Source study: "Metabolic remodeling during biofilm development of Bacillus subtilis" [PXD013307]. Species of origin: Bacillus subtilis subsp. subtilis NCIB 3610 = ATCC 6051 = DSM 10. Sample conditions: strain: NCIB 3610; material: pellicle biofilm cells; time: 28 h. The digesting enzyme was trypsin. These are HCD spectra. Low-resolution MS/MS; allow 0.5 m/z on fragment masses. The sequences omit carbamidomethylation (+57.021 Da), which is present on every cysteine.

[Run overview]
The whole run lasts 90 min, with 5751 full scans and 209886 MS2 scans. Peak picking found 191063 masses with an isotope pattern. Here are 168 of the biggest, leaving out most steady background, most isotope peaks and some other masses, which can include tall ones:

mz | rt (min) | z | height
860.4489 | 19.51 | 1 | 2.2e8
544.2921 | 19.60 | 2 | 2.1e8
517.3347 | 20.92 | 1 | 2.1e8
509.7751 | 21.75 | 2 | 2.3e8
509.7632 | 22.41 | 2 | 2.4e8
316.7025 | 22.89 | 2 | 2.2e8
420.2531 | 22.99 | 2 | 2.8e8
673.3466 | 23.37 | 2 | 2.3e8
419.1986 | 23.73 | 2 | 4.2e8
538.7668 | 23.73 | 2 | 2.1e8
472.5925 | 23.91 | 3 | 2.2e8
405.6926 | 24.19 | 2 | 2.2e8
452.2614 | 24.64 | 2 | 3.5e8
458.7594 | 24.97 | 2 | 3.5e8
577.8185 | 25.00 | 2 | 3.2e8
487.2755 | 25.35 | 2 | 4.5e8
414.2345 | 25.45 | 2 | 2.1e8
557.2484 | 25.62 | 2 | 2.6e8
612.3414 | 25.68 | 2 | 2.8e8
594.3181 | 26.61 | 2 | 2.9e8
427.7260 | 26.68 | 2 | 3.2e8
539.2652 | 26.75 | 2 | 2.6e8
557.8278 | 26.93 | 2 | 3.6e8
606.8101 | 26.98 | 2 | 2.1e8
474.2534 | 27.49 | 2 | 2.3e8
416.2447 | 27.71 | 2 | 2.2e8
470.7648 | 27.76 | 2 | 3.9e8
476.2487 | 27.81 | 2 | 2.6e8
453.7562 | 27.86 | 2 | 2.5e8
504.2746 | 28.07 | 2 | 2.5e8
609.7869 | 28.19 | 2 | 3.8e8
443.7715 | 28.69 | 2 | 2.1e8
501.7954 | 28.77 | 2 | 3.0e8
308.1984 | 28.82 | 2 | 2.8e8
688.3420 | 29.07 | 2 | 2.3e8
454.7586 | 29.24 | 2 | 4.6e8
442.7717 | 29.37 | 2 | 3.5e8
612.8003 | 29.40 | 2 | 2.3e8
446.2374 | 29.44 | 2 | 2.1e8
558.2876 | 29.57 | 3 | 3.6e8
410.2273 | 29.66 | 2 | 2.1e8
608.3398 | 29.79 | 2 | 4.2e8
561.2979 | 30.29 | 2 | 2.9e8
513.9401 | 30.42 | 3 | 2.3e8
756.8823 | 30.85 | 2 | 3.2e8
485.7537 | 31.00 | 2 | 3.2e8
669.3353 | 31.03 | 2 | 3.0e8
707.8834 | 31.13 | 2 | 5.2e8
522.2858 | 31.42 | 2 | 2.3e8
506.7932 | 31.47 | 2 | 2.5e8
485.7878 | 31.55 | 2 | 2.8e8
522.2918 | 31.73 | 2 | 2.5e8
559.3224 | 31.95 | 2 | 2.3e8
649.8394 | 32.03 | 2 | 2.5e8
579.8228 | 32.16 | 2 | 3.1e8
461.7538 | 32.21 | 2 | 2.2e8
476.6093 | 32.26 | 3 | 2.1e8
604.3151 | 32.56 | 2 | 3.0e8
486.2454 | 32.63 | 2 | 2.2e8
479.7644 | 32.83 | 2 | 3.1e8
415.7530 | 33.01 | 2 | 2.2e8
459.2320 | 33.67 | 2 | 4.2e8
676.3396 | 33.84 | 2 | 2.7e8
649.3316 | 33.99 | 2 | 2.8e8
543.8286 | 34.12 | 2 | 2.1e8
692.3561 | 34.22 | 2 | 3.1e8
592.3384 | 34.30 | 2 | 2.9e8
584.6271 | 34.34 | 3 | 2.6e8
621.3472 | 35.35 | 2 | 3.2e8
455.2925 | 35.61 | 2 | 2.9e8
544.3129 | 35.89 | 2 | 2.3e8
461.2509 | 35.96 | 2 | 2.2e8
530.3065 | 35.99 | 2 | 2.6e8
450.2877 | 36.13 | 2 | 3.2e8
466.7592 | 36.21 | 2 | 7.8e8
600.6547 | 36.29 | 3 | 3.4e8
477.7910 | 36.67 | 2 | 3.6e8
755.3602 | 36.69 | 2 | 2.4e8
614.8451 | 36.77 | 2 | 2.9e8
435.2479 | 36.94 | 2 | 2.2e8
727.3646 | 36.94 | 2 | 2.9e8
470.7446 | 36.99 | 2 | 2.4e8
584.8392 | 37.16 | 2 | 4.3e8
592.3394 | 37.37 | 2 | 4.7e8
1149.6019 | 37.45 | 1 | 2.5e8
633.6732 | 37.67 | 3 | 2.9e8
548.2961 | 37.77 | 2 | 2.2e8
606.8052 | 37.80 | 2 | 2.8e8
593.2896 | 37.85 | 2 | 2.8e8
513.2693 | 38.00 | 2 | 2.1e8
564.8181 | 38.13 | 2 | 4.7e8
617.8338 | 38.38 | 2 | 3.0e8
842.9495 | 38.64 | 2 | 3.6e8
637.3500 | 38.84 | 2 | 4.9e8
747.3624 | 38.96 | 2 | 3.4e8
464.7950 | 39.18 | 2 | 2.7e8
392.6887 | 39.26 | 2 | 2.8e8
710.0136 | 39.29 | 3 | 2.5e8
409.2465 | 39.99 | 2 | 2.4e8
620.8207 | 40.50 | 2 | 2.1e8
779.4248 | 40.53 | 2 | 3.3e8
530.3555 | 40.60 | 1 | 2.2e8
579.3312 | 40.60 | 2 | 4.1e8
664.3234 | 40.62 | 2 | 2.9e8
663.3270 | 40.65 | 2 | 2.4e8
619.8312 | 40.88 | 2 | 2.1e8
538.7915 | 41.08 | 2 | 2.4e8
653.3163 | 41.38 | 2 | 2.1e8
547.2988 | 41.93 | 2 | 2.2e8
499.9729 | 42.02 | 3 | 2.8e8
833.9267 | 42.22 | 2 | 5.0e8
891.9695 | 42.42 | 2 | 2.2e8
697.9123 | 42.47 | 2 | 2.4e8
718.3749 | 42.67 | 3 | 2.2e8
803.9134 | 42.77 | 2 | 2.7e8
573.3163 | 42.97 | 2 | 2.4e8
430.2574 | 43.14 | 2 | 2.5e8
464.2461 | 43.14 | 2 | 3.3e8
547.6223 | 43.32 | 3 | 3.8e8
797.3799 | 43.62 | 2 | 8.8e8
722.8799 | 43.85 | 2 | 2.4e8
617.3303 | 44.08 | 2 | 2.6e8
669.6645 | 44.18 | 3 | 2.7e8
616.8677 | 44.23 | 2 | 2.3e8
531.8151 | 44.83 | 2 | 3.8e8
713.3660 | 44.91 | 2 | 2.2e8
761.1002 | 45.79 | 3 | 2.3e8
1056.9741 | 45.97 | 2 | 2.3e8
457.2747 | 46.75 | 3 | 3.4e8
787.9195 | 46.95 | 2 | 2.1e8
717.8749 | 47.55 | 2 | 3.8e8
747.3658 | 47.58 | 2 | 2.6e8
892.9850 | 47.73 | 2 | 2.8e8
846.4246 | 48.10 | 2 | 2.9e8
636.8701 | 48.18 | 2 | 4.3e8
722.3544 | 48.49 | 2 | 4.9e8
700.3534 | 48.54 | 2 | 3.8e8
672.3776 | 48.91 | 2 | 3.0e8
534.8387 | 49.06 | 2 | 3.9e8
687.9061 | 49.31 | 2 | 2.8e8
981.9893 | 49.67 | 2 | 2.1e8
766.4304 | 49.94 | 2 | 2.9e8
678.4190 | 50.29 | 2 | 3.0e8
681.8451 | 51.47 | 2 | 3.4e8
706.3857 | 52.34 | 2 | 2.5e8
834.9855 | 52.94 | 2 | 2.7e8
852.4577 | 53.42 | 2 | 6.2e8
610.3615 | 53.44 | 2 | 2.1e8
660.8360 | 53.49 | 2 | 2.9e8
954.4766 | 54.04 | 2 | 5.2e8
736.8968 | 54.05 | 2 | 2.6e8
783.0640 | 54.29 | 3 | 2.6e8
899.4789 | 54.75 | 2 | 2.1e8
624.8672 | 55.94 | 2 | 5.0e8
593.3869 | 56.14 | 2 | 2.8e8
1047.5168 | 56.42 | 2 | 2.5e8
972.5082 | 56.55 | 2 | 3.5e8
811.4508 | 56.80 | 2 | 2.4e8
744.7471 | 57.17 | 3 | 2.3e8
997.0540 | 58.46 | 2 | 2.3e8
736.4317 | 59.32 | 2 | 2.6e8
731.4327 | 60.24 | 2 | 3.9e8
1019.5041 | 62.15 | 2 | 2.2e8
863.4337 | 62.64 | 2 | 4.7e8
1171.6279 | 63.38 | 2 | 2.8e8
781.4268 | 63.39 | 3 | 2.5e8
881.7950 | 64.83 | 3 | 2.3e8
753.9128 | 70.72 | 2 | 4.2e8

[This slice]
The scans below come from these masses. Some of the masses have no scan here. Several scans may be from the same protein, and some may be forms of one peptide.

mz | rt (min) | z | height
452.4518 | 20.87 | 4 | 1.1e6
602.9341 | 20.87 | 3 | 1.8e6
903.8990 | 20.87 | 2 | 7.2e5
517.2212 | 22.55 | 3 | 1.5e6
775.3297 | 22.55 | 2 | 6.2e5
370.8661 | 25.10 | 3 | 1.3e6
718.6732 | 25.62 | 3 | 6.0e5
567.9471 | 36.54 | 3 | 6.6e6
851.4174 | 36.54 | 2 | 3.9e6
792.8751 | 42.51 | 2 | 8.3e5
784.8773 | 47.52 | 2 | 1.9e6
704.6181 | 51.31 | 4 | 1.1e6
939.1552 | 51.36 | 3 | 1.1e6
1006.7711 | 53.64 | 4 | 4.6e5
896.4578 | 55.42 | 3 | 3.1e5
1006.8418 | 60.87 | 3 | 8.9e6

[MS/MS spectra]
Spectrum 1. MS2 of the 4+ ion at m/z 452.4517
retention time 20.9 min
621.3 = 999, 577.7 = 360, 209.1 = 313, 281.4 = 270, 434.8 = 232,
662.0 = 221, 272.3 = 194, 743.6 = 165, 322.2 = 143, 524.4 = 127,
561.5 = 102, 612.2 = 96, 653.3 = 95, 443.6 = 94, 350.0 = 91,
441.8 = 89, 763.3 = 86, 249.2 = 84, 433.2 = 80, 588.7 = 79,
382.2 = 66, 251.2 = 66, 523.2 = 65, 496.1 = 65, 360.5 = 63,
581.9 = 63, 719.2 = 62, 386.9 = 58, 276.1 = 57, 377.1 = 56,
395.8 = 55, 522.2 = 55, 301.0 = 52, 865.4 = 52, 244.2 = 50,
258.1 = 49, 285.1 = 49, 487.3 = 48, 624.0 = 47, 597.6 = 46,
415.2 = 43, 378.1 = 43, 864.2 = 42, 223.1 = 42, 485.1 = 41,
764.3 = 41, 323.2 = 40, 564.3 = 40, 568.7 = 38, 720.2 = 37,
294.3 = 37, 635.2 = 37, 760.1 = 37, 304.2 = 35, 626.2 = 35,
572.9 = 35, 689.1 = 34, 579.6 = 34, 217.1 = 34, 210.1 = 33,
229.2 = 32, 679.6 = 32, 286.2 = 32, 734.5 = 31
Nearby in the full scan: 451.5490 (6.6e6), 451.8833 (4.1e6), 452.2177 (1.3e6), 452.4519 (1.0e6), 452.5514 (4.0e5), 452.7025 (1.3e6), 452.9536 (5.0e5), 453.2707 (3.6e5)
Peptide: AHLYCDFHSDEREK
Certainty: 0.99
Protein: NAD kinase 2 (nadK2, O34934)
Matched peaks:
mz,ion
276.1,y2+
561.5,y4+
281.4,y4++
763.3,y6+
524.4,y8++
350.0,y8+++
581.9,y9++
662.0,y10++
743.6,y11++
209.1,b2+
322.2,b3+
485.1,b4+
258.1,y2-H2O+
294.3,a3+
441.8,y10+++ or y7-H2O++
764.3,y6+ isotope

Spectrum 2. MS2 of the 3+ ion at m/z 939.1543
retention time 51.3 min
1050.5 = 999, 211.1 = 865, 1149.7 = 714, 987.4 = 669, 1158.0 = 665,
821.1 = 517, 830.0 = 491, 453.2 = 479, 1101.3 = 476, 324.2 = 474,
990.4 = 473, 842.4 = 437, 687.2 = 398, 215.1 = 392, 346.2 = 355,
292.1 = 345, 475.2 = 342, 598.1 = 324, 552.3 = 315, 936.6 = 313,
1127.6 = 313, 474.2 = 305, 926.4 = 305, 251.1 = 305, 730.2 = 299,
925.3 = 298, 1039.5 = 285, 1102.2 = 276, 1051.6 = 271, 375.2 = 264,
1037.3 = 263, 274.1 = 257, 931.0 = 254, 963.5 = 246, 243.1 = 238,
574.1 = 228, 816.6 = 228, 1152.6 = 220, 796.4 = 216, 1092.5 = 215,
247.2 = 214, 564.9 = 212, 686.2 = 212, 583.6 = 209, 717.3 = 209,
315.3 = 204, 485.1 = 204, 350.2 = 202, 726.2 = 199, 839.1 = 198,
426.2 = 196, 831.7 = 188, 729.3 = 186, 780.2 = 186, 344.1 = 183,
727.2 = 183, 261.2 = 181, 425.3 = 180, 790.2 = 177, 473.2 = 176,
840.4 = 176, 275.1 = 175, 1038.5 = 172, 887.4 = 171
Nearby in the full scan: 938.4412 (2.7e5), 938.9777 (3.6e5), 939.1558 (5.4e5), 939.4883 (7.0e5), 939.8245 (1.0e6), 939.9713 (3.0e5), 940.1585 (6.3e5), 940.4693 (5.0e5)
Peptide: KYPLIEVTVDQASPFHCLNEVSIR
Certainty: 0.99
Protein: NAD kinase 2 (nadK2, O34934)
Matched peaks:
mz,ion
375.2,y3+
474.2,y4+
717.3,y6+
990.4,y8+
1127.6,y9+
686.2,y11++
730.2,y12++
887.4,y15++
936.6,y16++
987.4,y17++
1101.3,y19++
1158.0,y20++
842.4,y22+++
292.1,b2+
473.2,b8++
1050.5,b18++
274.1,b2-H2O+

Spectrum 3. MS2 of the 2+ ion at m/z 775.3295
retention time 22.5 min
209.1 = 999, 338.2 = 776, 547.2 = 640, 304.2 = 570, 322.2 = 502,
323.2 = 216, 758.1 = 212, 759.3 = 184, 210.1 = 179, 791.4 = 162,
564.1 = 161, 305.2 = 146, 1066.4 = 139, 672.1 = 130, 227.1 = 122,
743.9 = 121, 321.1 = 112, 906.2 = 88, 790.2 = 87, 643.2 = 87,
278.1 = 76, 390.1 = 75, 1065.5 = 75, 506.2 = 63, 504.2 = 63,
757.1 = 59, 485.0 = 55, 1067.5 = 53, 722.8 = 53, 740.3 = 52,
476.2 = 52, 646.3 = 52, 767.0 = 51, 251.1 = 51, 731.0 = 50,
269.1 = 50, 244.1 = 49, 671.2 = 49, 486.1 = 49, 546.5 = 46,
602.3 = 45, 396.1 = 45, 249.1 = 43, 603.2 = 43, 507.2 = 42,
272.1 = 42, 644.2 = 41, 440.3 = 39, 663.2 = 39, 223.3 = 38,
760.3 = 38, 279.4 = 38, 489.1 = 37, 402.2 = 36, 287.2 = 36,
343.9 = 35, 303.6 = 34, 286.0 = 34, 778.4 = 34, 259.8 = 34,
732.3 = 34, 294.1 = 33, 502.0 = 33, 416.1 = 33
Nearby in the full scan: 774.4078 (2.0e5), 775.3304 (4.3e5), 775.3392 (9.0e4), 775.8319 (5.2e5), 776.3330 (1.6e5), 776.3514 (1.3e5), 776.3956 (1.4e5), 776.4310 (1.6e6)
Relative to scan 1, the neutral mass is about 257.13 Da lighter. Recurring here: that scan's b2+ and b3+. Shifted by that mass: that scan's y4+ to 304.2 (y2+ here), y6+ to 506.2 (y4+ here).
Peptide: AHLYCDFHSDER
Certainty: 0.99
Protein: NAD kinase 2 (nadK2, O34934)
Matched peaks:
mz,ion
304.2,y2+
506.2,y4+
643.2,y5+
790.2,y6+
1065.5,y8+
209.1,b2+
322.2,b3+
760.3,b6+
287.2,y2-NH3+
402.2,y3-NH3+
489.1,y4-NH3+
644.2,y5+ isotope

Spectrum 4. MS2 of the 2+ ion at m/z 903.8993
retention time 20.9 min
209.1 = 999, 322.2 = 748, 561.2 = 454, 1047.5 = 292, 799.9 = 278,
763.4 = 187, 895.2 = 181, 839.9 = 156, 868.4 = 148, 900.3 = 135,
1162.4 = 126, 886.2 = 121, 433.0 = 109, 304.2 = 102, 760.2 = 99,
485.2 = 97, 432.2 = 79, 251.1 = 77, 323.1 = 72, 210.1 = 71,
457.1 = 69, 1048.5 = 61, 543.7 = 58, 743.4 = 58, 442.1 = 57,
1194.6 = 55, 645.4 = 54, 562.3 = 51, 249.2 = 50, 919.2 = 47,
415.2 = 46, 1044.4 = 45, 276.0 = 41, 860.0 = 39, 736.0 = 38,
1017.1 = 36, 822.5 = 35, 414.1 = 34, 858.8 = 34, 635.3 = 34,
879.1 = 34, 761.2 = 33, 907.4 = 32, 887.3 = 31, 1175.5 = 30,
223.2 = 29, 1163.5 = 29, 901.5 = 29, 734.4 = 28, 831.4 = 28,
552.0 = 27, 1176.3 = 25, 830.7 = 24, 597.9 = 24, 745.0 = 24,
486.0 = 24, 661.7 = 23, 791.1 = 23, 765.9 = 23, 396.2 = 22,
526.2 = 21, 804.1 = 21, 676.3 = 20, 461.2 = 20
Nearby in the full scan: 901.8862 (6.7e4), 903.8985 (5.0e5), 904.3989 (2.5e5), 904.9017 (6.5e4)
Same neutral mass as scan 1, in a different charge state and at about the same time. Recurring here: scan 1's b2+, b3+, b4+, y2+, y4+, y6+ and y10++.
Peptide: AHLYCDFHSDEREK
Certainty: 0.99
Protein: NAD kinase 2 (nadK2, O34934)
Matched peaks:
mz,ion
276.0,y2+
432.2,y3+
561.2,y4+
676.3,y5+
763.4,y6+
900.3,y7+
1047.5,y8+
1162.4,y9+
661.7,y10++
799.9,y12++
868.4,y13++
209.1,b2+
322.2,b3+
485.2,b4+
760.2,b6+
907.4,b7+
1044.4,b8+
414.1,y3-H2O+
415.2,y3-NH3+
304.2,b3-H2O+
457.1,a4+
895.2,precursor-H2O++
486.0,b4+ isotope
562.3,y4+ isotope
761.2,b6+ isotope
901.5,y7+ isotope
1048.5,y8+ isotope
1163.5,y9+ isotope

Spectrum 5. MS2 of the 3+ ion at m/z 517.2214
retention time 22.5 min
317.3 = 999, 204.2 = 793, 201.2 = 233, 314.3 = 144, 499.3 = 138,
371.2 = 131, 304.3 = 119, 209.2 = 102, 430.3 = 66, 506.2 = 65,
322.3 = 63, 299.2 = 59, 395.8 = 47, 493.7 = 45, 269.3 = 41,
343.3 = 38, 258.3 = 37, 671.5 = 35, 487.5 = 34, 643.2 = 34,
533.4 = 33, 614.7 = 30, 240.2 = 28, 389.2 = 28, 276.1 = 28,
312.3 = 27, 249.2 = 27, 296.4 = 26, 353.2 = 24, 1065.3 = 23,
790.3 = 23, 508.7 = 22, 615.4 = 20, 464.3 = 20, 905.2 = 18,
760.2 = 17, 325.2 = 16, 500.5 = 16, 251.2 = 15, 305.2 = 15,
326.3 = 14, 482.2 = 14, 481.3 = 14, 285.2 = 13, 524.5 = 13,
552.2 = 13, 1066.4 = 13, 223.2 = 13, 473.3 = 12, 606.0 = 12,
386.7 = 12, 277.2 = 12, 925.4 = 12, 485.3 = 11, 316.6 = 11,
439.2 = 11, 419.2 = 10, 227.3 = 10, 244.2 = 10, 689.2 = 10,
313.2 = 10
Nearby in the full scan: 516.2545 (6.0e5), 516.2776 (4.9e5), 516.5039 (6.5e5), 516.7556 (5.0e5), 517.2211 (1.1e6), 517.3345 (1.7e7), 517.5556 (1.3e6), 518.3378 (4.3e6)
The same neutral mass as scan 3, at another charge and at about the same time. The peaks in common include scan 3's b2+, b3+, y2+, y4+, y5+ and y8+.
Peptide: AHLYCDFHSDER
Certainty: 0.99
Protein: NAD kinase 2 (nadK2, O34934)
Matched peaks:
mz,ion
304.3,y2+
506.2,y4+
643.2,y5+
395.8,y6++
1065.3,y8+
533.4,y8++
671.5,y10++
209.2,b2+
322.3,b3+
201.2,y3-H2O++
314.3,b5-H2O++
1066.4,y8+ isotope

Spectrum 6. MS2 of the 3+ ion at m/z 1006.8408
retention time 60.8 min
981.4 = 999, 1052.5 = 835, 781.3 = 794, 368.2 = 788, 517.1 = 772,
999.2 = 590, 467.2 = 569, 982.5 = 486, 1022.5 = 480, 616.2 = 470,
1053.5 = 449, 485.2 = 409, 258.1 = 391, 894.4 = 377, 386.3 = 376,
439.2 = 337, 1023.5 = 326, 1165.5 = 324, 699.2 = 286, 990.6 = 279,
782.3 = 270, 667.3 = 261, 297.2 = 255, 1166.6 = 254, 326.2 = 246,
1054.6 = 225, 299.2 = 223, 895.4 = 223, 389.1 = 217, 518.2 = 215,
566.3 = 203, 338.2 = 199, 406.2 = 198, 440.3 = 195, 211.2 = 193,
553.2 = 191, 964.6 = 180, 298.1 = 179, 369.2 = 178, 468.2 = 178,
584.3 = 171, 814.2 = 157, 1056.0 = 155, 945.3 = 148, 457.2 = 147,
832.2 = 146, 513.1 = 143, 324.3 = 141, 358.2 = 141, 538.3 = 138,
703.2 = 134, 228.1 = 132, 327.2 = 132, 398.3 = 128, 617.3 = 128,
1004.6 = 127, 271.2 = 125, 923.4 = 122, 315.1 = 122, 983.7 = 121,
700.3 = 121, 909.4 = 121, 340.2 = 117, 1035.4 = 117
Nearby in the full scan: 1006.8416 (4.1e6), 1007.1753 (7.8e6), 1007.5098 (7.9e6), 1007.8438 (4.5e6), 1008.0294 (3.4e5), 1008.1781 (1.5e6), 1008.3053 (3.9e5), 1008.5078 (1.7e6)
Peptide: SVAGAVVDPLLPCMQVSELASLNNNTYR
Certainty: 0.99
Protein: NAD kinase 2 (nadK2, O34934)
Matched peaks:
mz,ion
338.2,y2+
439.2,y3+
553.2,y4+
667.3,y5+
781.3,y6+
894.4,y7+
981.4,y8+
1052.5,y9+
1165.5,y10+
999.2,y17++
1056.0,y18++
258.1,b3+
315.1,b4+
386.3,b5+
485.2,b6+
584.3,b7+
699.2,b8+
909.4,b10+
1022.5,b11+
297.2,b4-H2O+
368.2,b5-H2O+
467.2,b6-H2O+
566.3,b7-H2O+
1004.6,b11-H2O+
358.2,a5+
457.2,a6+
369.2,b5-H2O+ isotope
468.2,b6-H2O+ isotope
700.3,b8+ isotope
782.3,y6+ isotope
895.4,y7+ isotope
982.5,y8+ isotope
1023.5,b11+ isotope
1053.5,y9+ isotope
1166.6,y10+ isotope

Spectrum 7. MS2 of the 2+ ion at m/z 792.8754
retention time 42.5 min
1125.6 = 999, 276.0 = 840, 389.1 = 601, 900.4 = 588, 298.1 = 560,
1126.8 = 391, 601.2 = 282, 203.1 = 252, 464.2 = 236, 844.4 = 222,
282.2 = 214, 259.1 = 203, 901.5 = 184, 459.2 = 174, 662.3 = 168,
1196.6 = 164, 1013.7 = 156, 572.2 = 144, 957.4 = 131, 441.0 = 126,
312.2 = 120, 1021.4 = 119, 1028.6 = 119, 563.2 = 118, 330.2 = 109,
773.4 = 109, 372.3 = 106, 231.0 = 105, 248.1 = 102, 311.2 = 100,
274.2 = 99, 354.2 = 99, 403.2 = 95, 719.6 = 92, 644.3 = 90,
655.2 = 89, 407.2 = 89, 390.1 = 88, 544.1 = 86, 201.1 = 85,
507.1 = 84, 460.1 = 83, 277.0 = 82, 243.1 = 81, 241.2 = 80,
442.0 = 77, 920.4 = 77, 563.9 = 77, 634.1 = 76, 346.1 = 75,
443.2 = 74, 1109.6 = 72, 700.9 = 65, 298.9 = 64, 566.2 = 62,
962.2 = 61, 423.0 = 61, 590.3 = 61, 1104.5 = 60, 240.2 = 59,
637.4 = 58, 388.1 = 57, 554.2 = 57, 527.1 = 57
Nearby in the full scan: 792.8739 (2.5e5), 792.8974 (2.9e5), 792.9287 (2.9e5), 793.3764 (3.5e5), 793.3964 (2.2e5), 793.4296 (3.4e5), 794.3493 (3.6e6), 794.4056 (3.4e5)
Peptide: MVDAM(ox)TFEQIEVR
Certainty: 0.90
Protein: NAD kinase 2 (nadK2, O34934)
Matched peaks:
mz,ion
274.2,y2+
403.2,y3+
644.3,y5+
773.4,y6+
920.4,y7+
1021.4,y8+
231.0,b2+
346.1,b3+
203.1,a2+
389.1,a4+

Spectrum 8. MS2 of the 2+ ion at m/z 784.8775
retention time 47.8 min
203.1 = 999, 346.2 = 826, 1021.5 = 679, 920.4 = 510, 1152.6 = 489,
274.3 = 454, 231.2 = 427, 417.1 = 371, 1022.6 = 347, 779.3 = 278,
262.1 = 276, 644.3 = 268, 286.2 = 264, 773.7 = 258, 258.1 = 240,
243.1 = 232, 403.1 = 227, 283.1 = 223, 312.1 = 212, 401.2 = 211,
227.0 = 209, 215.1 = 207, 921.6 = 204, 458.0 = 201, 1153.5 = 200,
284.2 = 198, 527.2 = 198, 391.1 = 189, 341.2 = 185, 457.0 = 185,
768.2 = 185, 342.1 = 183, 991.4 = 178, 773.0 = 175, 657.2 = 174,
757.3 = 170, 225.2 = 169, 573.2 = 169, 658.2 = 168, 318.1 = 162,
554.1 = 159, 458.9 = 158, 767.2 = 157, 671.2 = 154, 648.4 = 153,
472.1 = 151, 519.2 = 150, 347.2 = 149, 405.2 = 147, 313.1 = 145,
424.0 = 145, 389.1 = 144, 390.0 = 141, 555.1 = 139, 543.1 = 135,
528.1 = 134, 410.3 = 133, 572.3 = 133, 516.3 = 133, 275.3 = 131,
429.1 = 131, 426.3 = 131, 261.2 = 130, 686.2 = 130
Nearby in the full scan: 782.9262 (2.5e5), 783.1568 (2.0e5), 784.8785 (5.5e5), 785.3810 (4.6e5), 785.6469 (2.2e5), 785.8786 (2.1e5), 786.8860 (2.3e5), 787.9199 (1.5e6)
Compared with scan 7, this peptide measures about 16.00 Da lighter. The peaks in common include scan 7's b2+, b3+, y2+, y3+, y5+, y7+ and y8+.
Peptide: MVDAMTFEQIEVR
Certainty: 0.99
Protein: NAD kinase 2 (nadK2, O34934)
Matched peaks:
mz,ion
274.3,y2+
403.1,y3+
516.3,y4+
644.3,y5+
920.4,y7+
1021.5,y8+
1152.6,y9+
231.2,b2+
346.2,b3+
417.1,b4+
203.1,a2+
318.1,a3+
1022.6,y8+ isotope
1153.5,y9+ isotope

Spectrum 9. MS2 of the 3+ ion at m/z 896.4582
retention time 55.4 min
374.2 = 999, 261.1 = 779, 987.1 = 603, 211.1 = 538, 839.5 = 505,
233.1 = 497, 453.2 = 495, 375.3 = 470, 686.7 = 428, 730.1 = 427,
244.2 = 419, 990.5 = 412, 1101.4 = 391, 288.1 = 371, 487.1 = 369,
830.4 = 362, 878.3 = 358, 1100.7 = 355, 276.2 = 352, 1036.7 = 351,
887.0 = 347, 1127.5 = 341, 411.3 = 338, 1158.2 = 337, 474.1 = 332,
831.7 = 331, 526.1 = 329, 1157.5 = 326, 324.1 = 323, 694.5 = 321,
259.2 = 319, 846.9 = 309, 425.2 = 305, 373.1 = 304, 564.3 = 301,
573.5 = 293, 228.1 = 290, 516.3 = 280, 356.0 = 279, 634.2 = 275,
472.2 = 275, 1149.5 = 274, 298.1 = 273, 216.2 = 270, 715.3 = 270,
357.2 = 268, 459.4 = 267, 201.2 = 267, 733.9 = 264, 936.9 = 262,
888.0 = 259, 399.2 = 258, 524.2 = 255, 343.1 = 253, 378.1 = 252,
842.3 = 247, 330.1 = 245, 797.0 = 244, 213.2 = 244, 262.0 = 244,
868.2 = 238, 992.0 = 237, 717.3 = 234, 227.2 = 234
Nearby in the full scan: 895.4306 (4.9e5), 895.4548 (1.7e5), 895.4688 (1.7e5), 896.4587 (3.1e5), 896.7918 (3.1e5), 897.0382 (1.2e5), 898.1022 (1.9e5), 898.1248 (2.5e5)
Against scan 2, the neutral mass is about 128.09 Da lighter. Recurring here: that scan's y9+, y11++, y12++, y15++, y16++, y17++, y19++ and y22+++.
Peptide: YPLIEVTVDQASPFHCLNEVSIR
Certainty: 0.99
Protein: NAD kinase 2 (nadK2, O34934)
Matched peaks:
mz,ion
288.1,y2+
474.1,y4+
717.3,y6+
830.4,y7+
990.5,y8+
1127.5,y9+
564.3,y9++
686.7,y11++
730.1,y12++
887.0,y15++
936.9,y16++
987.1,y17++
1036.7,y18++
1101.4,y19++
842.3,y22+++
261.1,b2+
374.2,b3+
715.3,b6+
356.0,b3-H2O+
233.1,a2+
487.1,y12+++ or b4+
1157.5,y20++ or b20++

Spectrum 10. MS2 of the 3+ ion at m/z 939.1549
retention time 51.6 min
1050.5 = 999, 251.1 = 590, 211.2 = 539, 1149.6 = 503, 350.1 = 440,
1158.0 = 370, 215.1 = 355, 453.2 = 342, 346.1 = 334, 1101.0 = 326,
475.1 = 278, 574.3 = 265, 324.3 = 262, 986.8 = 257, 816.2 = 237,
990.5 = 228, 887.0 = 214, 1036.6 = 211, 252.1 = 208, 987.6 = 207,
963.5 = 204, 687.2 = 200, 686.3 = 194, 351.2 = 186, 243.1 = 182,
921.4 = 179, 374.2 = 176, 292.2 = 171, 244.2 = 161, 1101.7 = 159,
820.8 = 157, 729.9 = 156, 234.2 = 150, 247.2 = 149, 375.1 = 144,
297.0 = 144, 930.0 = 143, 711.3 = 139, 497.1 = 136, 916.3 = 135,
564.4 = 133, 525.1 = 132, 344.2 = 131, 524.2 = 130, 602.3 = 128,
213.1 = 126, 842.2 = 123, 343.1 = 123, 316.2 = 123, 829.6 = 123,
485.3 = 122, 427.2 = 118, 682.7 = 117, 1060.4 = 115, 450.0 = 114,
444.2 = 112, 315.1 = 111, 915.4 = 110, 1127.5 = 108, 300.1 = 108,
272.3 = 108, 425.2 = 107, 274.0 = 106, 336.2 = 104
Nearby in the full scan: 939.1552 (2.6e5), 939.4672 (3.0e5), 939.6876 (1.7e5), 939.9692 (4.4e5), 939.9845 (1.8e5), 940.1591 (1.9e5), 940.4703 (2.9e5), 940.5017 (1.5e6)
The same precursor as scan 2 and at about the same time. Shared peaks include that scan's b2+, b18++, y8+, y9+, y12++, y15++, y19++ and y20++.
Peptide: KYPLIEVTVDQASPFHCLNEVSIR
Certainty: 0.99
Protein: NAD kinase 2 (nadK2, O34934)
Matched peaks:
mz,ion
990.5,y8+
1127.5,y9+
564.4,y9++
729.9,y12++
829.6,y14++
887.0,y15++
986.8,y17++
1036.6,y18++
1101.0,y19++
1158.0,y20++
292.2,b2+
1050.5,b18++
485.3,b4-NH3+

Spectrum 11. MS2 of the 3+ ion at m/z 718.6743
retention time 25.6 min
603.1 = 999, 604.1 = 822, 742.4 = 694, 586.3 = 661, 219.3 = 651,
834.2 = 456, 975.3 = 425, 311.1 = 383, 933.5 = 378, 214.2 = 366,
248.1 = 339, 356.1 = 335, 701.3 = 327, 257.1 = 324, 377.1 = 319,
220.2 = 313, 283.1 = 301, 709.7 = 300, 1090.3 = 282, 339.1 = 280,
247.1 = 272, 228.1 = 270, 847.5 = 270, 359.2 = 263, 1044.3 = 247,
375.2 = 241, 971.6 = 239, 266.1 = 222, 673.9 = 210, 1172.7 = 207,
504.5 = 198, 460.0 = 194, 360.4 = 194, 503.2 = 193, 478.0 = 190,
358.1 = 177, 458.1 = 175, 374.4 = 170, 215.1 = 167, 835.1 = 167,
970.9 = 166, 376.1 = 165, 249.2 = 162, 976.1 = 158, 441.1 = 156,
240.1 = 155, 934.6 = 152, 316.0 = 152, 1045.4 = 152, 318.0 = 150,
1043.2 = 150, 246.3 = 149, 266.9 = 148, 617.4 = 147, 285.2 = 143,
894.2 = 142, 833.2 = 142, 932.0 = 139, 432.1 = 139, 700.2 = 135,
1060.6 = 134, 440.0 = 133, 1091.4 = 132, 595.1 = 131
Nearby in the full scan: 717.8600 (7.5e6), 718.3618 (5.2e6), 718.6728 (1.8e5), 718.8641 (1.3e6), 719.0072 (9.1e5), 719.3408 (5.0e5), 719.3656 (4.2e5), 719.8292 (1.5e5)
Peptide: NVYFFHKQDQETNEQAR
Certainty: 0.99
Protein: NAD kinase 2 (nadK2, O34934)
Matched peaks:
mz,ion
246.3,y2+
374.4,y3+
503.2,y4+
617.4,y5+
847.5,y7+
975.3,y8+
1090.3,y9+
673.9,y11++
742.4,y12++
970.9,y15++
214.2,b2+
377.1,b3+
228.1,y2-H2O+
356.1,y3-H2O+
700.2,y6-H2O+
709.7,b11-H2O++
976.1,y8+ isotope
1091.4,y9+ isotope

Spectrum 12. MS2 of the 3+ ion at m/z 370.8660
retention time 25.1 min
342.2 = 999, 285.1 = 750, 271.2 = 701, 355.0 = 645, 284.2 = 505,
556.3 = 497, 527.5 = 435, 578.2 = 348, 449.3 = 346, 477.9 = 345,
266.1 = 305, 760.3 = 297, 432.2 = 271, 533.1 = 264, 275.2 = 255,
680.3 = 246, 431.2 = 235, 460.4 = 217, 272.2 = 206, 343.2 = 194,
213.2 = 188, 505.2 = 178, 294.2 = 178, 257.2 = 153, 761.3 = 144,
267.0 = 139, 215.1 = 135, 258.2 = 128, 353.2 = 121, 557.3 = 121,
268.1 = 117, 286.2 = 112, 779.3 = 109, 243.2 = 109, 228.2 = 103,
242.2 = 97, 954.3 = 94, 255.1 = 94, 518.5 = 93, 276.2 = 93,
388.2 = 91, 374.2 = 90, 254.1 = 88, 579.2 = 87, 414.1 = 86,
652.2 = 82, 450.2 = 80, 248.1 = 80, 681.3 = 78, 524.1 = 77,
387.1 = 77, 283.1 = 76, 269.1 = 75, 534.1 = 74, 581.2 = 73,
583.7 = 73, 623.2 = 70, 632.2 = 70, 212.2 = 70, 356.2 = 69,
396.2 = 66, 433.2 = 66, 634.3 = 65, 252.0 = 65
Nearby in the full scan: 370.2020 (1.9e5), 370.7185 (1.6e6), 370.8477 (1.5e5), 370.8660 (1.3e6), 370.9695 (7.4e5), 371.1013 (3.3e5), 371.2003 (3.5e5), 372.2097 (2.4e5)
Peptide: RNVYFFHK
Certainty: 0.99
Protein: NAD kinase 2 (nadK2, O34934)
Matched peaks:
mz,ion
284.2,y2+
431.2,y3+
578.2,y4+
954.3,y7+
477.9,y7++
271.2,b2+
533.1,b4+
680.3,b5+
266.1,y2-H2O+
254.1,b2-NH3+
353.2,b3-NH3+
243.2,a2+
342.2,a3+
414.1,b6++ or y3-NH3+
534.1,b4+ isotope
579.2,y4+ isotope
681.3,b5+ isotope

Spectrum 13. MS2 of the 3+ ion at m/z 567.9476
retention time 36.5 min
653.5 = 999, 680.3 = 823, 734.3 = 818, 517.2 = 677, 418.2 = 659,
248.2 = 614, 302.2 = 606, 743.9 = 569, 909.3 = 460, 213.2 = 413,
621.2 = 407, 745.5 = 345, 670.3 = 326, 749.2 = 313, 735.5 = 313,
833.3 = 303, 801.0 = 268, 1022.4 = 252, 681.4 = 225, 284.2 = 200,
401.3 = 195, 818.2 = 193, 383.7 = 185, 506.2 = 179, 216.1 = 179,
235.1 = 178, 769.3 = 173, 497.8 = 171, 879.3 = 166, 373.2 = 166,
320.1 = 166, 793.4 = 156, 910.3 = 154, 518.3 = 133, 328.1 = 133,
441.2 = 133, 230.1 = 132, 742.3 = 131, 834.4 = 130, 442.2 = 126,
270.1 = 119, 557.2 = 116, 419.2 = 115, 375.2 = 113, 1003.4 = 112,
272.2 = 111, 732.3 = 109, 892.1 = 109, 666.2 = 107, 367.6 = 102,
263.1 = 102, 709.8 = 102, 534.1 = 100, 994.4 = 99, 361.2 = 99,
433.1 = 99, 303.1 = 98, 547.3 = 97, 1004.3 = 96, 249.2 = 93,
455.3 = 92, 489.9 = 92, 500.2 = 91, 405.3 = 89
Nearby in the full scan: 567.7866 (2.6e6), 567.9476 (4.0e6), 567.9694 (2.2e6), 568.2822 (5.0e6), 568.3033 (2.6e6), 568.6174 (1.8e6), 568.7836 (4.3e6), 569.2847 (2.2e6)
Peptide: TNFRDDCLYVGITK
Certainty: 0.99
Protein: NAD kinase 2 (nadK2, O34934)
Matched peaks:
mz,ion
248.2,y2+
361.2,y3+
418.2,y4+
517.2,y5+
680.3,y6+
793.4,y7+
670.3,y11++
743.9,y12++
801.0,y13++
216.1,b2+
749.2,b6+
375.2,b6++
909.3,b7+
455.3,b7++
1022.4,b8+
230.1,y2-H2O+
732.3,b6-NH3+
769.3,b13-H2O++
419.2,y4+ isotope
518.3,y5+ isotope
681.4,y6+ isotope
910.3,b7+ isotope

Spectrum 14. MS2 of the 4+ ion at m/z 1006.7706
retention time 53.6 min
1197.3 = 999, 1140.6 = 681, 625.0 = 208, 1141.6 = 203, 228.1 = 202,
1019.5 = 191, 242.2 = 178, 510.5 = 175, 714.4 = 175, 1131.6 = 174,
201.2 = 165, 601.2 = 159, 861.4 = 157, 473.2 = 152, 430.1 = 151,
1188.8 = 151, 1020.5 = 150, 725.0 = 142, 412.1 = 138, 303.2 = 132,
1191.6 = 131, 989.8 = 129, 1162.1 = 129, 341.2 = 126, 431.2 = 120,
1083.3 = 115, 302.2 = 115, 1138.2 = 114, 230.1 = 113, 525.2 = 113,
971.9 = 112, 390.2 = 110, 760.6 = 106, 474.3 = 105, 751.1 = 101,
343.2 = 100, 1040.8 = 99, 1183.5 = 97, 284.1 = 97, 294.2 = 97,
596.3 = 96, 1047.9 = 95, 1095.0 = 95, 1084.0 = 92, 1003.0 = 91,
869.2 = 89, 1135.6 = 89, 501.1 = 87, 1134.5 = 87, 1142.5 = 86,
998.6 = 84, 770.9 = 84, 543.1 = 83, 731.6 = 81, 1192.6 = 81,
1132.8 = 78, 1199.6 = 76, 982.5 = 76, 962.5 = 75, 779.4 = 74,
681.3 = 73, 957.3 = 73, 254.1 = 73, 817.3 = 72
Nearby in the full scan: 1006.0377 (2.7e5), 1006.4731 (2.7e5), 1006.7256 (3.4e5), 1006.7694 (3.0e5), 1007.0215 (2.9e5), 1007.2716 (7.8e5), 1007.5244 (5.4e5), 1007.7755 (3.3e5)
Peptide: SLTQLAEEHGFTVVNQHSDANIIASIGGDGTFLQAVRK
Certainty: 0.99
Protein: NAD kinase 2 (nadK2, O34934)
Matched peaks:
mz,ion
303.2,y2+
473.2,y4+
601.2,y5+
714.4,y6+
861.4,y7+
962.5,y8+
1019.5,y9+
1134.5,y10+
1191.6,y11+
625.0,y12++
681.3,y13++
725.0,y14++
817.3,y16++
1135.6,y22++
1199.6,y23++
302.2,b3+
430.1,b4+
989.8,b18++
1047.9,b19++
284.1,b3-H2O+
412.1,b4-H2O+
525.2,b5-H2O+
596.3,b6-H2O+ or y11++
760.6,b21+++ or y15++
1020.5,y9+ isotope
1192.6,y11+ isotope

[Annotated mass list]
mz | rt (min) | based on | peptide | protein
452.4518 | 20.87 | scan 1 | AHLYCDFHSDEREK | nadK2
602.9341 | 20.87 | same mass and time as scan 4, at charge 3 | AHLYCDFHSDEREK | nadK2
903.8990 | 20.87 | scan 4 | AHLYCDFHSDEREK | nadK2
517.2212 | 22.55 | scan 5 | AHLYCDFHSDER | nadK2
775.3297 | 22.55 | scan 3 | AHLYCDFHSDER | nadK2
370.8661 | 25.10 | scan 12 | RNVYFFHK | nadK2
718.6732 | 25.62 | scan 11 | NVYFFHKQDQETNEQAR | nadK2
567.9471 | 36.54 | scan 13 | TNFRDDCLYVGITK | nadK2
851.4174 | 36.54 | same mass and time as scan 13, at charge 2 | TNFRDDCLYVGITK | nadK2
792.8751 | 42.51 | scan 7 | MVDAM(ox)TFEQIEVR | nadK2
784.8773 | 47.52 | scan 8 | MVDAMTFEQIEVR | nadK2
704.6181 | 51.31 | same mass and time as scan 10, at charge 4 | KYPLIEVTVDQASPFHCLNEVSIR | nadK2
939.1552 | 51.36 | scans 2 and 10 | KYPLIEVTVDQASPFHCLNEVSIR | nadK2
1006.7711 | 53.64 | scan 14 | SLTQLAEEHGFTVVNQHSDANIIASIGGDGTFLQAVRK | nadK2
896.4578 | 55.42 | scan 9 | YPLIEVTVDQASPFHCLNEVSIR | nadK2
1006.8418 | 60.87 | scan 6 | SVAGAVVDPLLPCMQVSELASLNNNTYR | nadK2

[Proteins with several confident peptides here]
- Scans 1, 2, 3, 4, 5, 6, 7, 8, 9, 10, 11, 12, 13 and 14: 10 peptides of NAD kinase 2 (nadK2, O34934). These scans cover residues 6-75, 79-129 and 169-196 of its 267 residues.